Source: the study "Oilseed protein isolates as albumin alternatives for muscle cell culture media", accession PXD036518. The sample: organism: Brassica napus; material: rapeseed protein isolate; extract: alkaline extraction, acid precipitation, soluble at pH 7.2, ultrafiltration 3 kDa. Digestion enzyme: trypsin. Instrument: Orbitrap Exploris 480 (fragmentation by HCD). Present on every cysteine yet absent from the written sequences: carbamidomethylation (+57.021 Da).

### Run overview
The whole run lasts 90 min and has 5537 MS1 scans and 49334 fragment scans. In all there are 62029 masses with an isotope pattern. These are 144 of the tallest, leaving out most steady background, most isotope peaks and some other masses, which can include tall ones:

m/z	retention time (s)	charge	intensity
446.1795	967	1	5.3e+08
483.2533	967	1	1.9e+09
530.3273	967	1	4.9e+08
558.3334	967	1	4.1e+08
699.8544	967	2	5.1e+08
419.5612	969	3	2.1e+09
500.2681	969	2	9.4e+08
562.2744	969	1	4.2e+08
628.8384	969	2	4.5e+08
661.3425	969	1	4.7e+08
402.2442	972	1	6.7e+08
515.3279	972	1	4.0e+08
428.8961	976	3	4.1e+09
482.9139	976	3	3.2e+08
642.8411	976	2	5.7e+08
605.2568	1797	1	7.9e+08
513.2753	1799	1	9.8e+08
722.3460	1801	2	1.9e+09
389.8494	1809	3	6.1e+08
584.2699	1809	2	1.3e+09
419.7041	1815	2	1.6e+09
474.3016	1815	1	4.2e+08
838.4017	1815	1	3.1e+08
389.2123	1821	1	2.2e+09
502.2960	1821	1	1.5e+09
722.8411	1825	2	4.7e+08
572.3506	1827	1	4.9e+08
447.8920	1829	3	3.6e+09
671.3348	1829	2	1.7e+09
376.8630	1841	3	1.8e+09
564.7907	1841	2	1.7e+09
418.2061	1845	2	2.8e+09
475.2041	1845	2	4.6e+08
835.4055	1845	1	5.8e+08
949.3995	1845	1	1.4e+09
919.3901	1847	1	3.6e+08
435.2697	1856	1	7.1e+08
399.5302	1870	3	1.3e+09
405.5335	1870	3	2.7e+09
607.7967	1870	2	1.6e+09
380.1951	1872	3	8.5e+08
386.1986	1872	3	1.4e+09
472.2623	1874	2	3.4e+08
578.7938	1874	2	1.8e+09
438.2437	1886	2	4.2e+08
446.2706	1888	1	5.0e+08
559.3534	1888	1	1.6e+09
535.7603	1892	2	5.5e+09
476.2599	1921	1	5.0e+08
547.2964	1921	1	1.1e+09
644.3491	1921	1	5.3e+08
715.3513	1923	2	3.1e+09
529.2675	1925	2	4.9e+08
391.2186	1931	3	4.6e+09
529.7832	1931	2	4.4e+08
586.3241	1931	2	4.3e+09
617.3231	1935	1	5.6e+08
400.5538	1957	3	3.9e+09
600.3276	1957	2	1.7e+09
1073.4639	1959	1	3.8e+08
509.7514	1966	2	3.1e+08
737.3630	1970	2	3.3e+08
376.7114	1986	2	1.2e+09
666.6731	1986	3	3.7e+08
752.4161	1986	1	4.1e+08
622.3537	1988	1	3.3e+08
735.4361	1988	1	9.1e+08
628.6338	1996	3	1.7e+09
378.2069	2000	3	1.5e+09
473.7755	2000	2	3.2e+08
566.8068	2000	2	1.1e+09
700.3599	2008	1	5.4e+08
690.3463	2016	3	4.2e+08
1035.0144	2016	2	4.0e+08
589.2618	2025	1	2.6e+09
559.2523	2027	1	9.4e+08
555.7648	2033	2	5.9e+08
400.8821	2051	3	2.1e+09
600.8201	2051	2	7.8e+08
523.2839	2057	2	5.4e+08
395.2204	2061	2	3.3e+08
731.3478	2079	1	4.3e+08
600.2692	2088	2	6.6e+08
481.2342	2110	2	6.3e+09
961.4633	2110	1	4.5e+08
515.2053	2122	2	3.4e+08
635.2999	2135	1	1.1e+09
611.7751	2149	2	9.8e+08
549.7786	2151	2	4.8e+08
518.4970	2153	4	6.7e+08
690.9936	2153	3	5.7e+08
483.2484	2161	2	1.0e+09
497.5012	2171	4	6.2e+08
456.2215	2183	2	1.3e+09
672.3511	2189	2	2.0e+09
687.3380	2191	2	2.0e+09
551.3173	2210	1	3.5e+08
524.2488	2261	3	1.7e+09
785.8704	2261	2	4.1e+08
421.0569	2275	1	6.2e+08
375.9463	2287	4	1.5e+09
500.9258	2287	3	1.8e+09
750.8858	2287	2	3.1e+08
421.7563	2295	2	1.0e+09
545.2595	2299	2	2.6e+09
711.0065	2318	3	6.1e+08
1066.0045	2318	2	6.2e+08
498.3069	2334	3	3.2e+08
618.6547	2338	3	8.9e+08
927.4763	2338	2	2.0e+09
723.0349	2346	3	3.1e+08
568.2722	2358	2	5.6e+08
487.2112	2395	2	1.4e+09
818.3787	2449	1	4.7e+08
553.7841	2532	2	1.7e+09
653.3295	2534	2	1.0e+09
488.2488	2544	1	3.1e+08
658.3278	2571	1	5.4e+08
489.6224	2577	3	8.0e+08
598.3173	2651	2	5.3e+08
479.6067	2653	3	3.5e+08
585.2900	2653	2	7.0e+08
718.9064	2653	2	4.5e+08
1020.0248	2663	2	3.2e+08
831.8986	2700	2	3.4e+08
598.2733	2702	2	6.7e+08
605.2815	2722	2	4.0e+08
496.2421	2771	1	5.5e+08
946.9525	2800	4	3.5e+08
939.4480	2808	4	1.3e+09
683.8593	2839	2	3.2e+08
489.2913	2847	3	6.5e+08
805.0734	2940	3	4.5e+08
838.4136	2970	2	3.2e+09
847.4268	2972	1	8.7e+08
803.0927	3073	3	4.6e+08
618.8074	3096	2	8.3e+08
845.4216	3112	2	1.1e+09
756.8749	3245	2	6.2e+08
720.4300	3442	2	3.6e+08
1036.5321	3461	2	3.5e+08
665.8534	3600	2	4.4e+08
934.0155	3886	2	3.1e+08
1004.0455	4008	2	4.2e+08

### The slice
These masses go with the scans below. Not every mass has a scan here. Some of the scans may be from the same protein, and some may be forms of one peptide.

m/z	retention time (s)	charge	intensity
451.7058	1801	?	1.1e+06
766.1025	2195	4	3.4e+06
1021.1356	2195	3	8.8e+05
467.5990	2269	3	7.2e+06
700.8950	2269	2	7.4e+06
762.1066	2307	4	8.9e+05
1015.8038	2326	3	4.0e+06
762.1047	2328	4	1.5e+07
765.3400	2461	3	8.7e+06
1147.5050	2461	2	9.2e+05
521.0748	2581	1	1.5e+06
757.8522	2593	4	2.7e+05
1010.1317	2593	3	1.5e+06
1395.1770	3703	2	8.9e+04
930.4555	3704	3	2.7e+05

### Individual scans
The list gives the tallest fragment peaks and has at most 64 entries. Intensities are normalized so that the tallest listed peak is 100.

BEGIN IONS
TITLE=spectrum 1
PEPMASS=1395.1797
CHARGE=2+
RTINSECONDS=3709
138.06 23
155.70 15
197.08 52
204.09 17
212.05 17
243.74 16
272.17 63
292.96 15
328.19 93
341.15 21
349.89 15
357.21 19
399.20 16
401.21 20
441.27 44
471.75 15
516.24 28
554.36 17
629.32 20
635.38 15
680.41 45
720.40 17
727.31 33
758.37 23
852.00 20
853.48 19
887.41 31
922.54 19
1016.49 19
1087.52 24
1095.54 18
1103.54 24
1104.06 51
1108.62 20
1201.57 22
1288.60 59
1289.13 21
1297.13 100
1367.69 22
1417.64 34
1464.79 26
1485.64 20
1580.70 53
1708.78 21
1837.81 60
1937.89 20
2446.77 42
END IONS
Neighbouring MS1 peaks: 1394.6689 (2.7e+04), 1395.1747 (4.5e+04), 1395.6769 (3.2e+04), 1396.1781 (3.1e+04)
Assignments:
272.17  y2 +PR
401.21  y3 +E
516.24  y4 +D
629.32  y5 +I
758.37  y6 +E
887.41  y7 +E
1087.52  y9 +SI
1201.57  y10 +N
1288.60  y11 +S
1417.64  y12 +E
1580.70  y13 +Y
1708.78  y14 +Q
1837.81  y15 +E
328.19  b3 +IDV
441.27  b4 +L
554.36  b5 +I
853.48  b8 +NNA
Suggested sequence: IDVLINNAVEQYESNSIEEIDEPR (99%)

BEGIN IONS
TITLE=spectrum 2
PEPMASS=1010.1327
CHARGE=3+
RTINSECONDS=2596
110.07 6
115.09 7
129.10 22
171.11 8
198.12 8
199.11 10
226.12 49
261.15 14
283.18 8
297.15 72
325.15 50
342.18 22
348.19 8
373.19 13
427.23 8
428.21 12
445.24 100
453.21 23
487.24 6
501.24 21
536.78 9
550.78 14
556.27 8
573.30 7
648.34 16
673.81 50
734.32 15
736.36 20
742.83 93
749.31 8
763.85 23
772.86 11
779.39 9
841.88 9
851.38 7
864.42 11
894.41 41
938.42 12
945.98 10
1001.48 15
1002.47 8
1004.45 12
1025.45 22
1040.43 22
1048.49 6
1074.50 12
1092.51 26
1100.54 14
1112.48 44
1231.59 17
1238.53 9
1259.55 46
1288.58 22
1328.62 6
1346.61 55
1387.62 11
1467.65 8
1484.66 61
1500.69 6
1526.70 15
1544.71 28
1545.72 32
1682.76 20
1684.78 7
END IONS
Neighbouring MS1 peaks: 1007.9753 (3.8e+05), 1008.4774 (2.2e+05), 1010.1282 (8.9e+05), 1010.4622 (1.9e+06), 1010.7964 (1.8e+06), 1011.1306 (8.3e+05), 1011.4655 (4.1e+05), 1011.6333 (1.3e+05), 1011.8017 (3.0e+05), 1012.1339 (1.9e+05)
Assignments:
261.15  y2 +NK
348.19  y3 +S
445.24  y4 +P
573.30  y5 +Q
736.36  y6 +Y
851.38  y7 +D
938.42  y8 +S
1025.45  y9 +S
1112.48  y10 +S
1259.55  y11 +F
1387.62  y12 +Q
1484.66  y13 +P
742.83  y13 2+
1682.76  y15 +PT
841.88  y15 2+
1288.58  y23 2+
325.15  b4
453.21  b5 +Q
864.42  b9
1001.48  b10 +H
501.24  b10 2+
1100.54  b11 +V
550.78  b11 2+
1231.59  b12 +M
1346.61  b13 +D
673.81  b13 2+
1544.71  b15 +PT
772.86  b15 2+
1002.47  b19 2+
129.10  y1-H2O
427.23  y4-H2O
428.21  y4-NH3
556.27  y5-NH3
1467.65  y13-NH3
734.32  y13-NH3 2+
1526.70  b15-H2O
763.85  b15-H2O 2+
297.15  a4
1004.45  p-NH3 3+
171.11  PT-CO internal
198.12  QP-CO internal
199.11  PT internal
226.12  QP internal
283.18  PGK internal
342.18  GGVQ internal
373.19  PQF internal
648.34  PGKEHV internal
110.07  immonium H
1545.72  b15 isotope
Suggested sequence: [Gln->pyro-Glu]-QGGVQPGKEHVMDPTPQFSSSDYQPSNK (99%)

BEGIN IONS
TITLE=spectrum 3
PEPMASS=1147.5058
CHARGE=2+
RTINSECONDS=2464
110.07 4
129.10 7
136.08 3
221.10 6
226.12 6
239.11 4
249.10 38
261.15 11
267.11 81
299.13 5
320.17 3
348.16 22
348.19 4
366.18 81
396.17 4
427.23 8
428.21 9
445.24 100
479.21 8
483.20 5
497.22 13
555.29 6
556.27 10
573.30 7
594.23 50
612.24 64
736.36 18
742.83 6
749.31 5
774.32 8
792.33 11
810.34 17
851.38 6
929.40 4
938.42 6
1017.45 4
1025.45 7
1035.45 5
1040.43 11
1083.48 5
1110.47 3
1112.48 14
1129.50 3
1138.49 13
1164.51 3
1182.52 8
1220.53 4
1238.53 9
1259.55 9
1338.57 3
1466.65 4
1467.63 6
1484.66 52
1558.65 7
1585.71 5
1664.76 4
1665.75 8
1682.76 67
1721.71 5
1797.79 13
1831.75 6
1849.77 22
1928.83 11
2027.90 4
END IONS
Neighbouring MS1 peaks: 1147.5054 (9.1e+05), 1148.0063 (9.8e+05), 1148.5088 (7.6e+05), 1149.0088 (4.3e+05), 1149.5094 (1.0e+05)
Relative to scan 2, this peptide measures about 734.38 Da lighter. Recurring here: scan 2's y7, y8, y9, y10, y11, y13, y13 2+ and y15. Moved by the same mass: scan 2's b12 to 497.22 (b4 here), b13 to 612.24 (b5 here), b15 to 810.34 (b7 here).
Assignments:
261.15  y2 +NK
348.19  y3 +S
445.24  y4 +P
573.30  y5 +Q
736.36  y6 +Y
851.38  y7 +D
938.42  y8 +S
1025.45  y9 +S
1112.48  y10 +S
1259.55  y11 +F
1484.66  y13 +PQ
742.83  y13 2+
1585.71  y14 +T
1682.76  y15 +P
1797.79  y16 +D
1928.83  y17 +M
2027.90  y18 +V
267.11  b2 +EH
366.18  b3 +V
497.22  b4 +M
612.24  b5 +D
810.34  b7 +PT
1035.45  b9 +PQ
1182.52  b10 +F
1558.65  b14
1721.71  b15 +Y
1849.77  b16 +Q
129.10  y1-H2O
427.23  y4-H2O
428.21  y4-NH3
555.29  y5-H2O
556.27  y5-NH3
1466.65  y13-H2O
1467.63  y13-NH3
1664.76  y15-H2O
1665.75  y15-NH3
249.10  b2-H2O
348.16  b3-H2O
479.21  b4-H2O
594.23  b5-H2O
792.33  b7-H2O
1164.51  b10-H2O
1338.57  b12-H2O
1831.75  b16-H2O
239.11  a2
1138.49  p-H2O 2+
226.12  PQ internal
299.13  PSN internal
483.20  HVMD internal
110.07  immonium H
136.08  immonium Y
Suggested sequence: EHVMDPTPQFSSSDYQPSNK (99%)

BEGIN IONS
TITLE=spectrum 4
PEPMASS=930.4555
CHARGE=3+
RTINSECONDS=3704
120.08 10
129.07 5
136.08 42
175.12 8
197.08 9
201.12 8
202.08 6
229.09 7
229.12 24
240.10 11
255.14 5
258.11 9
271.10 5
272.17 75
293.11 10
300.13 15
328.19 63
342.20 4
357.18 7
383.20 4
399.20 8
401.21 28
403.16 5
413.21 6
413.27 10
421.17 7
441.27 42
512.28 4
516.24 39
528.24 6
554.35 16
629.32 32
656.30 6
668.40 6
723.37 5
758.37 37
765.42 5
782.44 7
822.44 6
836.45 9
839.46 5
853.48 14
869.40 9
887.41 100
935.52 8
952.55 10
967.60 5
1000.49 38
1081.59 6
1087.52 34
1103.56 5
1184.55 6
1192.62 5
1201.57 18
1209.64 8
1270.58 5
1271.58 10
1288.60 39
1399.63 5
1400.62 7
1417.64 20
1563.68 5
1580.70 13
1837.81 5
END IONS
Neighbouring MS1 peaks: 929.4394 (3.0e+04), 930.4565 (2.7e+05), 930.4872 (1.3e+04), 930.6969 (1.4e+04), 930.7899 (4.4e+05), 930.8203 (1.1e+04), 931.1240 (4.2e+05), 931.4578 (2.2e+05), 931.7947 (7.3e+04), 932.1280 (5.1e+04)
The same neutral mass as scan 1, in a different charge state and at about the same time. Shared peaks include scan 1's y6, y7, y9, y10, y11, y12, y13 and y15.
Assignments:
175.12  y1 +R
272.17  y2 +P
401.21  y3 +E
516.24  y4 +D
629.32  y5 +I
758.37  y6 +E
887.41  y7 +E
1000.49  y8 +I
1087.52  y9 +S
1201.57  y10 +N
1288.60  y11 +S
1417.64  y12 +E
1580.70  y13 +Y
1837.81  y15 +EQ
229.12  b2 +ID
328.19  b3 +V
441.27  b4 +L
554.35  b5 +I
668.40  b6 +N
782.44  b7 +N
853.48  b8 +A
952.55  b9 +V
1081.59  b10 +E
1209.64  b11 +Q
255.14  y2-NH3
383.20  y3-H2O
869.40  y7-H2O
1184.55  y10-NH3
1270.58  y11-H2O
1271.58  y11-NH3
1399.63  y12-H2O
1400.62  y12-NH3
1563.68  y13-NH3
765.42  b7-NH3
836.45  b8-NH3
935.52  b9-NH3
1192.62  b11-NH3
201.12  a2
413.27  a4
202.08  SN internal
229.09  NN internal
240.10  EQ-H2O internal
258.11  EQ internal
293.11  YE internal
300.13  NNA internal
357.18  VEQ internal
399.20  NNAV internal
403.16  EQY-H2O internal
413.21  INNA internal
421.17  EQY internal
136.08  immonium Y
Suggested sequence: IDVLINNAVEQYESNSIEEIDEPR (99%)

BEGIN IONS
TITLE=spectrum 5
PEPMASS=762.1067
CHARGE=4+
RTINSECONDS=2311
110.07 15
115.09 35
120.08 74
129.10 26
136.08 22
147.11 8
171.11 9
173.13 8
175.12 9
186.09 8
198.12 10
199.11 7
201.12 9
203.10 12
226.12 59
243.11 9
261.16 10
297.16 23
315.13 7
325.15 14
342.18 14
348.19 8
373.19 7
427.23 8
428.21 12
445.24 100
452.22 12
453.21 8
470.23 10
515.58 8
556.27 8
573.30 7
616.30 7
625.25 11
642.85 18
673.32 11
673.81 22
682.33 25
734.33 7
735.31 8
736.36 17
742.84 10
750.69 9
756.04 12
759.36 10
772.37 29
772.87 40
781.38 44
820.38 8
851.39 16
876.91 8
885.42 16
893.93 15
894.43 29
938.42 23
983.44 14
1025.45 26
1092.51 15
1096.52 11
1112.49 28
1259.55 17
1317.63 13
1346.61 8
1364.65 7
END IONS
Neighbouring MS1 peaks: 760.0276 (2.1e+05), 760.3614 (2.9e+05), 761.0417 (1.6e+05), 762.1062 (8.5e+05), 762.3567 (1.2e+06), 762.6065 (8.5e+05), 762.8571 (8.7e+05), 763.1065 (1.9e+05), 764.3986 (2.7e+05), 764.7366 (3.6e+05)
Against scan 2, this peptide measures about 17.02 Da heavier. Shared peaks include that scan's y5, y6, y7, y8, y9, y10, y11 and y13 2+. Shifted by that mass, divided by the ion's charge: that scan's b4 to 342.18, b5 to 470.23, b13 2+ to 682.33, b15 2+ to 781.38.
Assignments:
147.11  y1 +K
261.16  y2 +N
348.19  y3 +S
445.24  y4 +P
573.30  y5 +Q
736.36  y6 +Y
851.39  y7 +D
938.42  y8 +S
1025.45  y9 +S
1112.49  y10 +S
1259.55  y11 +F
742.84  y13 2+ +PQ
186.09  b2 +QG
243.11  b3 +G
342.18  b4 +V
470.23  b5 +Q
682.33  b13 2+
781.38  b15 2+ +PT
893.93  b17 2+ +PQ
129.10  y1-H2O
427.23  y4-H2O
428.21  y4-NH3
556.27  y5-NH3
734.33  y13-NH3 2+
325.15  b4-NH3
452.22  b5-H2O
453.21  b5-NH3
616.30  b12-NH3 2+
1346.61  b13-NH3
673.32  b13-H2O 2+
673.81  b13-NH3 2+
772.37  b15-H2O 2+
772.87  b15-NH3 2+
885.42  b17-NH3 2+
171.11  PT-CO internal
198.12  QP-CO internal
199.11  PT internal
226.12  QP internal
373.19  PQF internal
110.07  immonium H
120.08  immonium F
136.08  immonium Y
894.43  b17 2+ isotope
Suggested sequence: QGGVQPGKEHVMDPTPQFSSSDYQPSNK (99%)

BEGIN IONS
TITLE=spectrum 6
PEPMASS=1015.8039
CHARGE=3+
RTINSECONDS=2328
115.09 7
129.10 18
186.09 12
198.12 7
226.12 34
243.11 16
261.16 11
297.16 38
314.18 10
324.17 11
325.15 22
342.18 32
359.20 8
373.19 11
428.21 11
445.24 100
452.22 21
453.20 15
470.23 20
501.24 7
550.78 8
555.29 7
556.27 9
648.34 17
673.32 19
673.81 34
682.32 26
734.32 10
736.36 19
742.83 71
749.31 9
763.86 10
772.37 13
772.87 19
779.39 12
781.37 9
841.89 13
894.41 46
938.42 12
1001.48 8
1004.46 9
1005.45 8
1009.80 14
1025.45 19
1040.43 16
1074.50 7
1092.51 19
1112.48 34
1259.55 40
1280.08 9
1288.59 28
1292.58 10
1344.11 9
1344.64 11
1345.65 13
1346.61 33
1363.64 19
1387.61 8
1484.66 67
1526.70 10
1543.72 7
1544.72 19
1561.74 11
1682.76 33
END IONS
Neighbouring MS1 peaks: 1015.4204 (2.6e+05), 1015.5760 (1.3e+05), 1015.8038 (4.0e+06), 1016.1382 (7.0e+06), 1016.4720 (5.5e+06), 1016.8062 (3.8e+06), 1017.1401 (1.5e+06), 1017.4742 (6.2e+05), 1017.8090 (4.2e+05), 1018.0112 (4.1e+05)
The same neutral mass as scan 5, at another charge and at about the same time. The peaks in common include scan 5's y2, y4, y6, y8, y9, y10, y11 and y13 2+.
Assignments:
261.16  y2 +NK
445.24  y4 +PS
736.36  y6 +YQ
938.42  y8 +SD
1025.45  y9 +S
1112.48  y10 +S
1259.55  y11 +F
1387.61  y12 +Q
1484.66  y13 +P
742.83  y13 2+
1682.76  y15 +PT
841.89  y15 2+
1288.59  y23 2+
186.09  b2 +QG
243.11  b3 +G
342.18  b4 +V
470.23  b5 +Q
1363.64  b13
682.32  b13 2+
1561.74  b15 +PT
781.37  b15 2+
129.10  y1-H2O
428.21  y4-NH3
555.29  y5-H2O
556.27  y5-NH3
734.32  y13-NH3 2+
1005.45  y18-H2O 2+
1280.08  y23-NH3 2+
1344.11  y24-NH3 2+
324.17  b4-H2O
325.15  b4-NH3
452.22  b5-H2O
453.20  b5-NH3
1001.48  b10-NH3
501.24  b10-NH3 2+
550.78  b11-NH3 2+
1346.61  b13-NH3
673.32  b13-H2O 2+
673.81  b13-NH3 2+
1543.72  b15-H2O
1544.72  b15-NH3
772.37  b15-H2O 2+
772.87  b15-NH3 2+
1292.58  b24-NH3 2+
314.18  a4
1009.80  p-H2O 3+
198.12  QP-CO internal
226.12  QP internal
373.19  PQF internal
648.34  PGKEHV internal
Suggested sequence: QGGVQPGKEHVMDPTPQFSSSDYQPSNK (99%)

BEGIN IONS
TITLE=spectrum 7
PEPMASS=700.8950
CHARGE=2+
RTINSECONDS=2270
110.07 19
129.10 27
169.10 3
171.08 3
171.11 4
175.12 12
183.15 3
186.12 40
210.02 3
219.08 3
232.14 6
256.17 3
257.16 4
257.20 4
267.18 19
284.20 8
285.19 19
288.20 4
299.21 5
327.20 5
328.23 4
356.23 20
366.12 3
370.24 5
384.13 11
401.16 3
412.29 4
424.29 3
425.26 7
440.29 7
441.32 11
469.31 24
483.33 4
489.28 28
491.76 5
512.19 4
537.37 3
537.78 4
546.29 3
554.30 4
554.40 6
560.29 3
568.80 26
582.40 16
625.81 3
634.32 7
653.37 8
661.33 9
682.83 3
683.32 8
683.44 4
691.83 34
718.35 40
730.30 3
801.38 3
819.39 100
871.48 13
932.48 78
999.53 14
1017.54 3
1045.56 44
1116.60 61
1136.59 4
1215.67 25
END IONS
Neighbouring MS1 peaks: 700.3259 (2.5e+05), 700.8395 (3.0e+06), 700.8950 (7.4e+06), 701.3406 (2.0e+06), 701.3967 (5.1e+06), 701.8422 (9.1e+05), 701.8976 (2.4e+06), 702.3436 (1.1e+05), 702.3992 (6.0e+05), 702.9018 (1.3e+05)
Assignments:
175.12  y1 +R
232.14  y2 +G
489.28  y5 +SGI
661.33  y7 +GD
718.35  y8 +G
819.39  y9 +T
932.48  y10 +I
1045.56  y11 +L
1116.60  y12 +A
1215.67  y13 +V
186.12  b2 +GK
285.19  b3 +V
356.23  b4 +A
469.31  b5 +L
582.40  b6 +I
683.44  b7 +T
801.38  y9-H2O
169.10  b2-NH3
267.18  b3-H2O
491.76  b11-NH3 2+
257.20  a3
328.23  a4
441.32  a5
554.40  a6
171.11  VA internal
284.20  VAL internal
299.21  KVA internal
412.29  KVAL internal
Suggested sequence: GKVALITGGDSGIGR (99%)

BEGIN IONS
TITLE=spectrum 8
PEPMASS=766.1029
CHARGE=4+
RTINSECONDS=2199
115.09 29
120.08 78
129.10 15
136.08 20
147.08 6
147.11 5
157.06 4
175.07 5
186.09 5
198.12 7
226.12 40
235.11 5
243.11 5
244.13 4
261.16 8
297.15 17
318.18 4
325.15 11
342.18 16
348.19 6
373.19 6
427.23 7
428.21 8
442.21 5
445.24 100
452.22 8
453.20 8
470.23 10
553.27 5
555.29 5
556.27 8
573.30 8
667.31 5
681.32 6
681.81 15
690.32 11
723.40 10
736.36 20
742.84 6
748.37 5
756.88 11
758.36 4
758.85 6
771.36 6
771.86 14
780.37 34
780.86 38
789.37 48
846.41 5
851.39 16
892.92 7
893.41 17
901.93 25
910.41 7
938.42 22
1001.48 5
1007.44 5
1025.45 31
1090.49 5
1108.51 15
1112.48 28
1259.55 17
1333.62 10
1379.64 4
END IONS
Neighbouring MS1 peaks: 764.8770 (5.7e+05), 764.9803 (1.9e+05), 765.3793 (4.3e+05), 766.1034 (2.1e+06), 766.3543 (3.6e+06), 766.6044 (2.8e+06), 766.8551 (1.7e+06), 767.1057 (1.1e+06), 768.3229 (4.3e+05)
Against scan 5, this peptide measures about 15.98 Da heavier. Recurring here: scan 5's y5, y6, y7, y8, y9, y10, y11 and y13 2+. Moved by the same mass, divided by the ion's charge: scan 5's b13 2+ to 690.32, b15 2+ to 789.37, b17 2+ to 901.93.
Assignments:
147.11  y1 +K
261.16  y2 +N
348.19  y3 +S
445.24  y4 +P
573.30  y5 +Q
736.36  y6 +Y
851.39  y7 +D
938.42  y8 +S
1025.45  y9 +S
1112.48  y10 +S
1259.55  y11 +F
742.84  y13 2+ +PQ
186.09  b2 +QG
243.11  b3 +G
342.18  b4 +V
470.23  b5 +Q
1379.64  b13
690.32  b13 2+
789.37  b15 2+ +PT
901.93  b17 2+ +PQ
129.10  y1-H2O
244.13  y2-NH3
427.23  y4-H2O
428.21  y4-NH3
555.29  y5-H2O
556.27  y5-NH3
1007.44  y9-H2O
325.15  b4-NH3
452.22  b5-H2O
453.20  b5-NH3
1001.48  b10-NH3
681.32  b13-H2O 2+
681.81  b13-NH3 2+
780.37  b15-H2O 2+
780.86  b15-NH3 2+
892.92  b17-H2O 2+
893.41  b17-NH3 2+
147.08  SS-CO internal
157.06  SS-H2O internal
175.07  SS internal
198.12  QP-CO internal
226.12  QP internal
235.11  FS internal
373.19  PQF internal
120.08  immonium F
136.08  immonium Y
Suggested sequence: QGGVQPGKEHVM[Oxidation]DPTPQFSSSDYQPSNK (99%)

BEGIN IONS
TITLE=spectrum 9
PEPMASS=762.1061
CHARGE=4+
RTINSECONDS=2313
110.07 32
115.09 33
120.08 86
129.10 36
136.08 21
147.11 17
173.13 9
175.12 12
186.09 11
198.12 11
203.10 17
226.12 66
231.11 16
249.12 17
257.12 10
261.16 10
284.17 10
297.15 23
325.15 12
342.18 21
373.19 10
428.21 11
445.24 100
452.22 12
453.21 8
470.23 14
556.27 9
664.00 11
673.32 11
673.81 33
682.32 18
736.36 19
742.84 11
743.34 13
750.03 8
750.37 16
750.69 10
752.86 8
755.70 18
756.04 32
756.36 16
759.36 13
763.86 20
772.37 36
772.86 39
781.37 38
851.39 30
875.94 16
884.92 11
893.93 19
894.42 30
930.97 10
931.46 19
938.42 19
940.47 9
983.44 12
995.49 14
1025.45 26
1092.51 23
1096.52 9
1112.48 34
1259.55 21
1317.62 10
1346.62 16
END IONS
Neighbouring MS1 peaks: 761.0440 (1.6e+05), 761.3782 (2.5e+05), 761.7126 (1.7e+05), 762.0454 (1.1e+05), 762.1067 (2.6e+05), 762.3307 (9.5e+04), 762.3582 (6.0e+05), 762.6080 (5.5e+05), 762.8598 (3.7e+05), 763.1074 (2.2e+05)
Same precursor as scan 5 and at about the same time. Shared peaks include scan 5's y4, y6, y7, y8, y9, y10, y11 and y13 2+.
Assignments:
147.11  y1 +K
261.16  y2 +N
445.24  y4 +PS
736.36  y6 +YQ
851.39  y7 +D
938.42  y8 +S
1025.45  y9 +S
1112.48  y10 +S
1259.55  y11 +F
742.84  y13 2+ +PQ
186.09  b2 +QG
342.18  b4 +GV
470.23  b5 +Q
682.32  b13 2+
781.37  b15 2+ +PT
893.93  b17 2+ +PQ
129.10  y1-H2O
428.21  y4-NH3
556.27  y5-NH3
325.15  b4-NH3
452.22  b5-H2O
453.21  b5-NH3
1346.62  b13-NH3
673.32  b13-H2O 2+
673.81  b13-NH3 2+
772.37  b15-H2O 2+
772.86  b15-NH3 2+
884.92  b17-H2O 2+
198.12  QP-CO internal
226.12  QP internal
373.19  PQF internal
110.07  immonium H
120.08  immonium F
136.08  immonium Y
743.34  y13 2+ isotope
894.42  b17 2+ isotope
Suggested sequence: QGGVQPGKEHVMDPTPQFSSSDYQPSNK (99%)

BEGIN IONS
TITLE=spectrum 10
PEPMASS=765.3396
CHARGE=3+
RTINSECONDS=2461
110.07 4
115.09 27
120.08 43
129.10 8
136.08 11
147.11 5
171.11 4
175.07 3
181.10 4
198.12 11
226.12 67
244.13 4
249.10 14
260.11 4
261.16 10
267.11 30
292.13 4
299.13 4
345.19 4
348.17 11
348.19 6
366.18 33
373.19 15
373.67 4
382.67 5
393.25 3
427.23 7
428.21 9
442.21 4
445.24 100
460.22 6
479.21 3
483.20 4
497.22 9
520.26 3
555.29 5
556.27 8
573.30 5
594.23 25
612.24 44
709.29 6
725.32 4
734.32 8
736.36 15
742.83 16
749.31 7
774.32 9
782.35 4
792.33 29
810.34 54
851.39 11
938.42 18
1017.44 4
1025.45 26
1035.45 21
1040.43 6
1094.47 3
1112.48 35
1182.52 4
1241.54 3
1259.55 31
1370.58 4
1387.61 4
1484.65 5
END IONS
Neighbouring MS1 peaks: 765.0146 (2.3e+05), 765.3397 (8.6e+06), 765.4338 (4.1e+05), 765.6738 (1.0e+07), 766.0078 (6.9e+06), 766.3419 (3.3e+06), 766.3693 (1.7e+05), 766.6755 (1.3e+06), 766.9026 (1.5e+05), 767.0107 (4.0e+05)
Same neutral mass as scan 3, at another charge and at about the same time. Recurring here: that scan's y6, y7, y8, y9, y10, y11, y13 and y13 2+.
Assignments:
147.11  y1 +K
261.16  y2 +N
348.19  y3 +S
445.24  y4 +P
573.30  y5 +Q
736.36  y6 +Y
851.39  y7 +D
938.42  y8 +S
1025.45  y9 +S
1112.48  y10 +S
1259.55  y11 +F
1387.61  y12 +Q
1484.65  y13 +P
742.83  y13 2+
267.11  b2 +EH
366.18  b3 +V
497.22  b4 +M
612.24  b5 +D
709.29  b6 +P
810.34  b7 +T
1035.45  b9 +PQ
1182.52  b10 +F
129.10  y1-H2O
244.13  y2-NH3
427.23  y4-H2O
428.21  y4-NH3
555.29  y5-H2O
556.27  y5-NH3
1094.47  y10-H2O
1241.54  y11-H2O
1370.58  y12-NH3
734.32  y13-NH3 2+
249.10  b2-H2O
348.17  b3-H2O
479.21  b4-H2O
594.23  b5-H2O
792.33  b7-H2O
782.35  a7
175.07  SS internal
198.12  PQ-CO internal
226.12  PQ internal
292.13  YQ internal
299.13  PSN internal
373.19  PQF internal
460.22  PQFS internal
483.20  HVMD internal
110.07  immonium H
120.08  immonium F
136.08  immonium Y
Suggested sequence: EHVMDPTPQFSSSDYQPSNK (99%)

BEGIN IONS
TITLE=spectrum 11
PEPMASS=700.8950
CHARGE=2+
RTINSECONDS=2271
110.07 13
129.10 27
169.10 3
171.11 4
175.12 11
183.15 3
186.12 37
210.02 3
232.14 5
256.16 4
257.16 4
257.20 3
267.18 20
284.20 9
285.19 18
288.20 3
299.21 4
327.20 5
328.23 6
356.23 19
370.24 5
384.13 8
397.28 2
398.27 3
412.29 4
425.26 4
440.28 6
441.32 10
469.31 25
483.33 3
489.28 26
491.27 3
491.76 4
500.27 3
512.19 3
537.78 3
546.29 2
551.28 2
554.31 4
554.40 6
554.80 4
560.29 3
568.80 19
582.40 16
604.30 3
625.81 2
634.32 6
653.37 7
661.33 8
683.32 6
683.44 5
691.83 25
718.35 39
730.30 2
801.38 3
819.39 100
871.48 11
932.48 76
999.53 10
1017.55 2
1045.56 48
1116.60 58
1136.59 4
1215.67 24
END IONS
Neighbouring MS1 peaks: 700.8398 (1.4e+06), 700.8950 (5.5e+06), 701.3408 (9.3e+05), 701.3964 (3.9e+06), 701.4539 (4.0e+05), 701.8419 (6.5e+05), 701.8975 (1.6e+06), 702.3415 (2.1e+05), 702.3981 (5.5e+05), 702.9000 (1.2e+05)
The same precursor as scan 7 and at about the same time. Recurring here: that scan's y5, y7, y8, y9, y10, y11, y12 and y13.
Assignments:
175.12  y1 +R
232.14  y2 +G
489.28  y5 +SGI
604.30  y6 +D
661.33  y7 +G
718.35  y8 +G
819.39  y9 +T
932.48  y10 +I
1045.56  y11 +L
1116.60  y12 +A
1215.67  y13 +V
186.12  b2 +GK
285.19  b3 +V
356.23  b4 +A
469.31  b5 +L
582.40  b6 +I
683.44  b7 +T
500.27  b11 2+
801.38  y9-H2O
169.10  b2-NH3
267.18  b3-H2O
491.27  b11-H2O 2+
491.76  b11-NH3 2+
257.20  a3
328.23  a4
441.32  a5
554.40  a6
171.11  VA internal
284.20  VAL internal
299.21  KVA internal
397.28  VALI internal
412.29  KVAL internal
Suggested sequence: GKVALITGGDSGIGR (99%)

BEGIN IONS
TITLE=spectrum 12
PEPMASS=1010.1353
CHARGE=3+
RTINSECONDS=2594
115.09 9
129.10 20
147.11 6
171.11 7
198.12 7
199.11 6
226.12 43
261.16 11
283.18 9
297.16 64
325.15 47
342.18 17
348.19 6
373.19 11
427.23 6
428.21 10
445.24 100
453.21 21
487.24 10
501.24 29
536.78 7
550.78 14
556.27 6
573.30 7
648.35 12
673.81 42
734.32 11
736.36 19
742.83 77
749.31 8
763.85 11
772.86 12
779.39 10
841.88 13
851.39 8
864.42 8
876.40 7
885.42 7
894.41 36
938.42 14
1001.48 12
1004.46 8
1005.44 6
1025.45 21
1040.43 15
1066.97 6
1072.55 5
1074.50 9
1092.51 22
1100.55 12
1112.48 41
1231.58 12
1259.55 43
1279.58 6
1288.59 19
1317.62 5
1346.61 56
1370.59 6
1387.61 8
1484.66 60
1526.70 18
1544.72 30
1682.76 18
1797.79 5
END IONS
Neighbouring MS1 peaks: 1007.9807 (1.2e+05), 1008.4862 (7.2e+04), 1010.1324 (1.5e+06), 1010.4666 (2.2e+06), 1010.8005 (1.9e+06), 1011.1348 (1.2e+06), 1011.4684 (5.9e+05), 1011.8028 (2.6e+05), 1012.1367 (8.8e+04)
Same precursor as scan 2 and at about the same time. Recurring here: that scan's y10, y11, y12, y13, y13 2+, y15, y15 2+ and y23 2+.
Assignments:
147.11  y1 +K
261.16  y2 +N
348.19  y3 +S
445.24  y4 +P
573.30  y5 +Q
736.36  y6 +Y
851.39  y7 +D
938.42  y8 +S
1025.45  y9 +S
1112.48  y10 +S
1259.55  y11 +F
1387.61  y12 +Q
1484.66  y13 +P
742.83  y13 2+
1682.76  y15 +PT
841.88  y15 2+
1797.79  y16 +D
1288.59  y23 2+
325.15  b4
453.21  b5 +Q
864.42  b9
1001.48  b10 +H
501.24  b10 2+
1100.55  b11 +V
550.78  b11 2+
1231.58  b12 +M
1346.61  b13 +D
673.81  b13 2+
1544.72  b15 +PT
772.86  b15 2+
885.42  b17 2+ +PQ
129.10  y1-H2O
427.23  y4-H2O
428.21  y4-NH3
556.27  y5-NH3
1370.59  y12-NH3
734.32  y13-NH3 2+
1279.58  y23-H2O 2+
1526.70  b15-H2O
763.85  b15-H2O 2+
297.16  a4
1072.55  a11
171.11  PT-CO internal
198.12  QP-CO internal
199.11  PT internal
226.12  QP internal
283.18  PGK internal
342.18  GGVQ internal
373.19  PQF internal
648.35  PGKEHV internal
Suggested sequence: [Gln->pyro-Glu]-QGGVQPGKEHVMDPTPQFSSSDYQPSNK (90%)

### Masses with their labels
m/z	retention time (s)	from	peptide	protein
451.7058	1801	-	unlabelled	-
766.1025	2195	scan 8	QGGVQPGKEHVM[Oxidation]DPTPQFSSSDYQPSNK	hypothetical protein (A0A816RKC7)
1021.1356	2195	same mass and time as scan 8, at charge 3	QGGVQPGKEHVM[Oxidation]DPTPQFSSSDYQPSNK	hypothetical protein (A0A816RKC7)
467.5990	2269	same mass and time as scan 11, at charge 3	GKVALITGGDSGIGR	hypothetical protein (A0A816RKC7)
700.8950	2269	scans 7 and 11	GKVALITGGDSGIGR	hypothetical protein (A0A816RKC7)
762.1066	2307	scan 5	QGGVQPGKEHVMDPTPQFSSSDYQPSNK	hypothetical protein (A0A816RKC7)
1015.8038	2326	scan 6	QGGVQPGKEHVMDPTPQFSSSDYQPSNK	hypothetical protein (A0A816RKC7)
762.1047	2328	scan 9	QGGVQPGKEHVMDPTPQFSSSDYQPSNK	hypothetical protein (A0A816RKC7)
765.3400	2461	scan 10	EHVMDPTPQFSSSDYQPSNK	hypothetical protein (A0A816RKC7)
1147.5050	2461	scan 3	EHVMDPTPQFSSSDYQPSNK	hypothetical protein (A0A816RKC7)
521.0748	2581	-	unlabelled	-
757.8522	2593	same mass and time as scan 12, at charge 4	[Gln->pyro-Glu]-QGGVQPGKEHVMDPTPQFSSSDYQPSNK	hypothetical protein (A0A816RKC7)
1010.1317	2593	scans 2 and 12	[Gln->pyro-Glu]-QGGVQPGKEHVMDPTPQFSSSDYQPSNK	hypothetical protein (A0A816RKC7)
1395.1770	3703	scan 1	IDVLINNAVEQYESNSIEEIDEPR	a variant or close relative of hypothetical protein (A0A816RKC7)
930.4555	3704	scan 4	IDVLINNAVEQYESNSIEEIDEPR	a variant or close relative of hypothetical protein (A0A816RKC7)

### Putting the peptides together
- Scans 1, 2, 3, 4, 5, 6, 7, 8, 9, 10, 11 and 12: 4 peptides of hypothetical protein (DARMORV10_C01P34590.1, A0A816RKC7) or of its close relatives.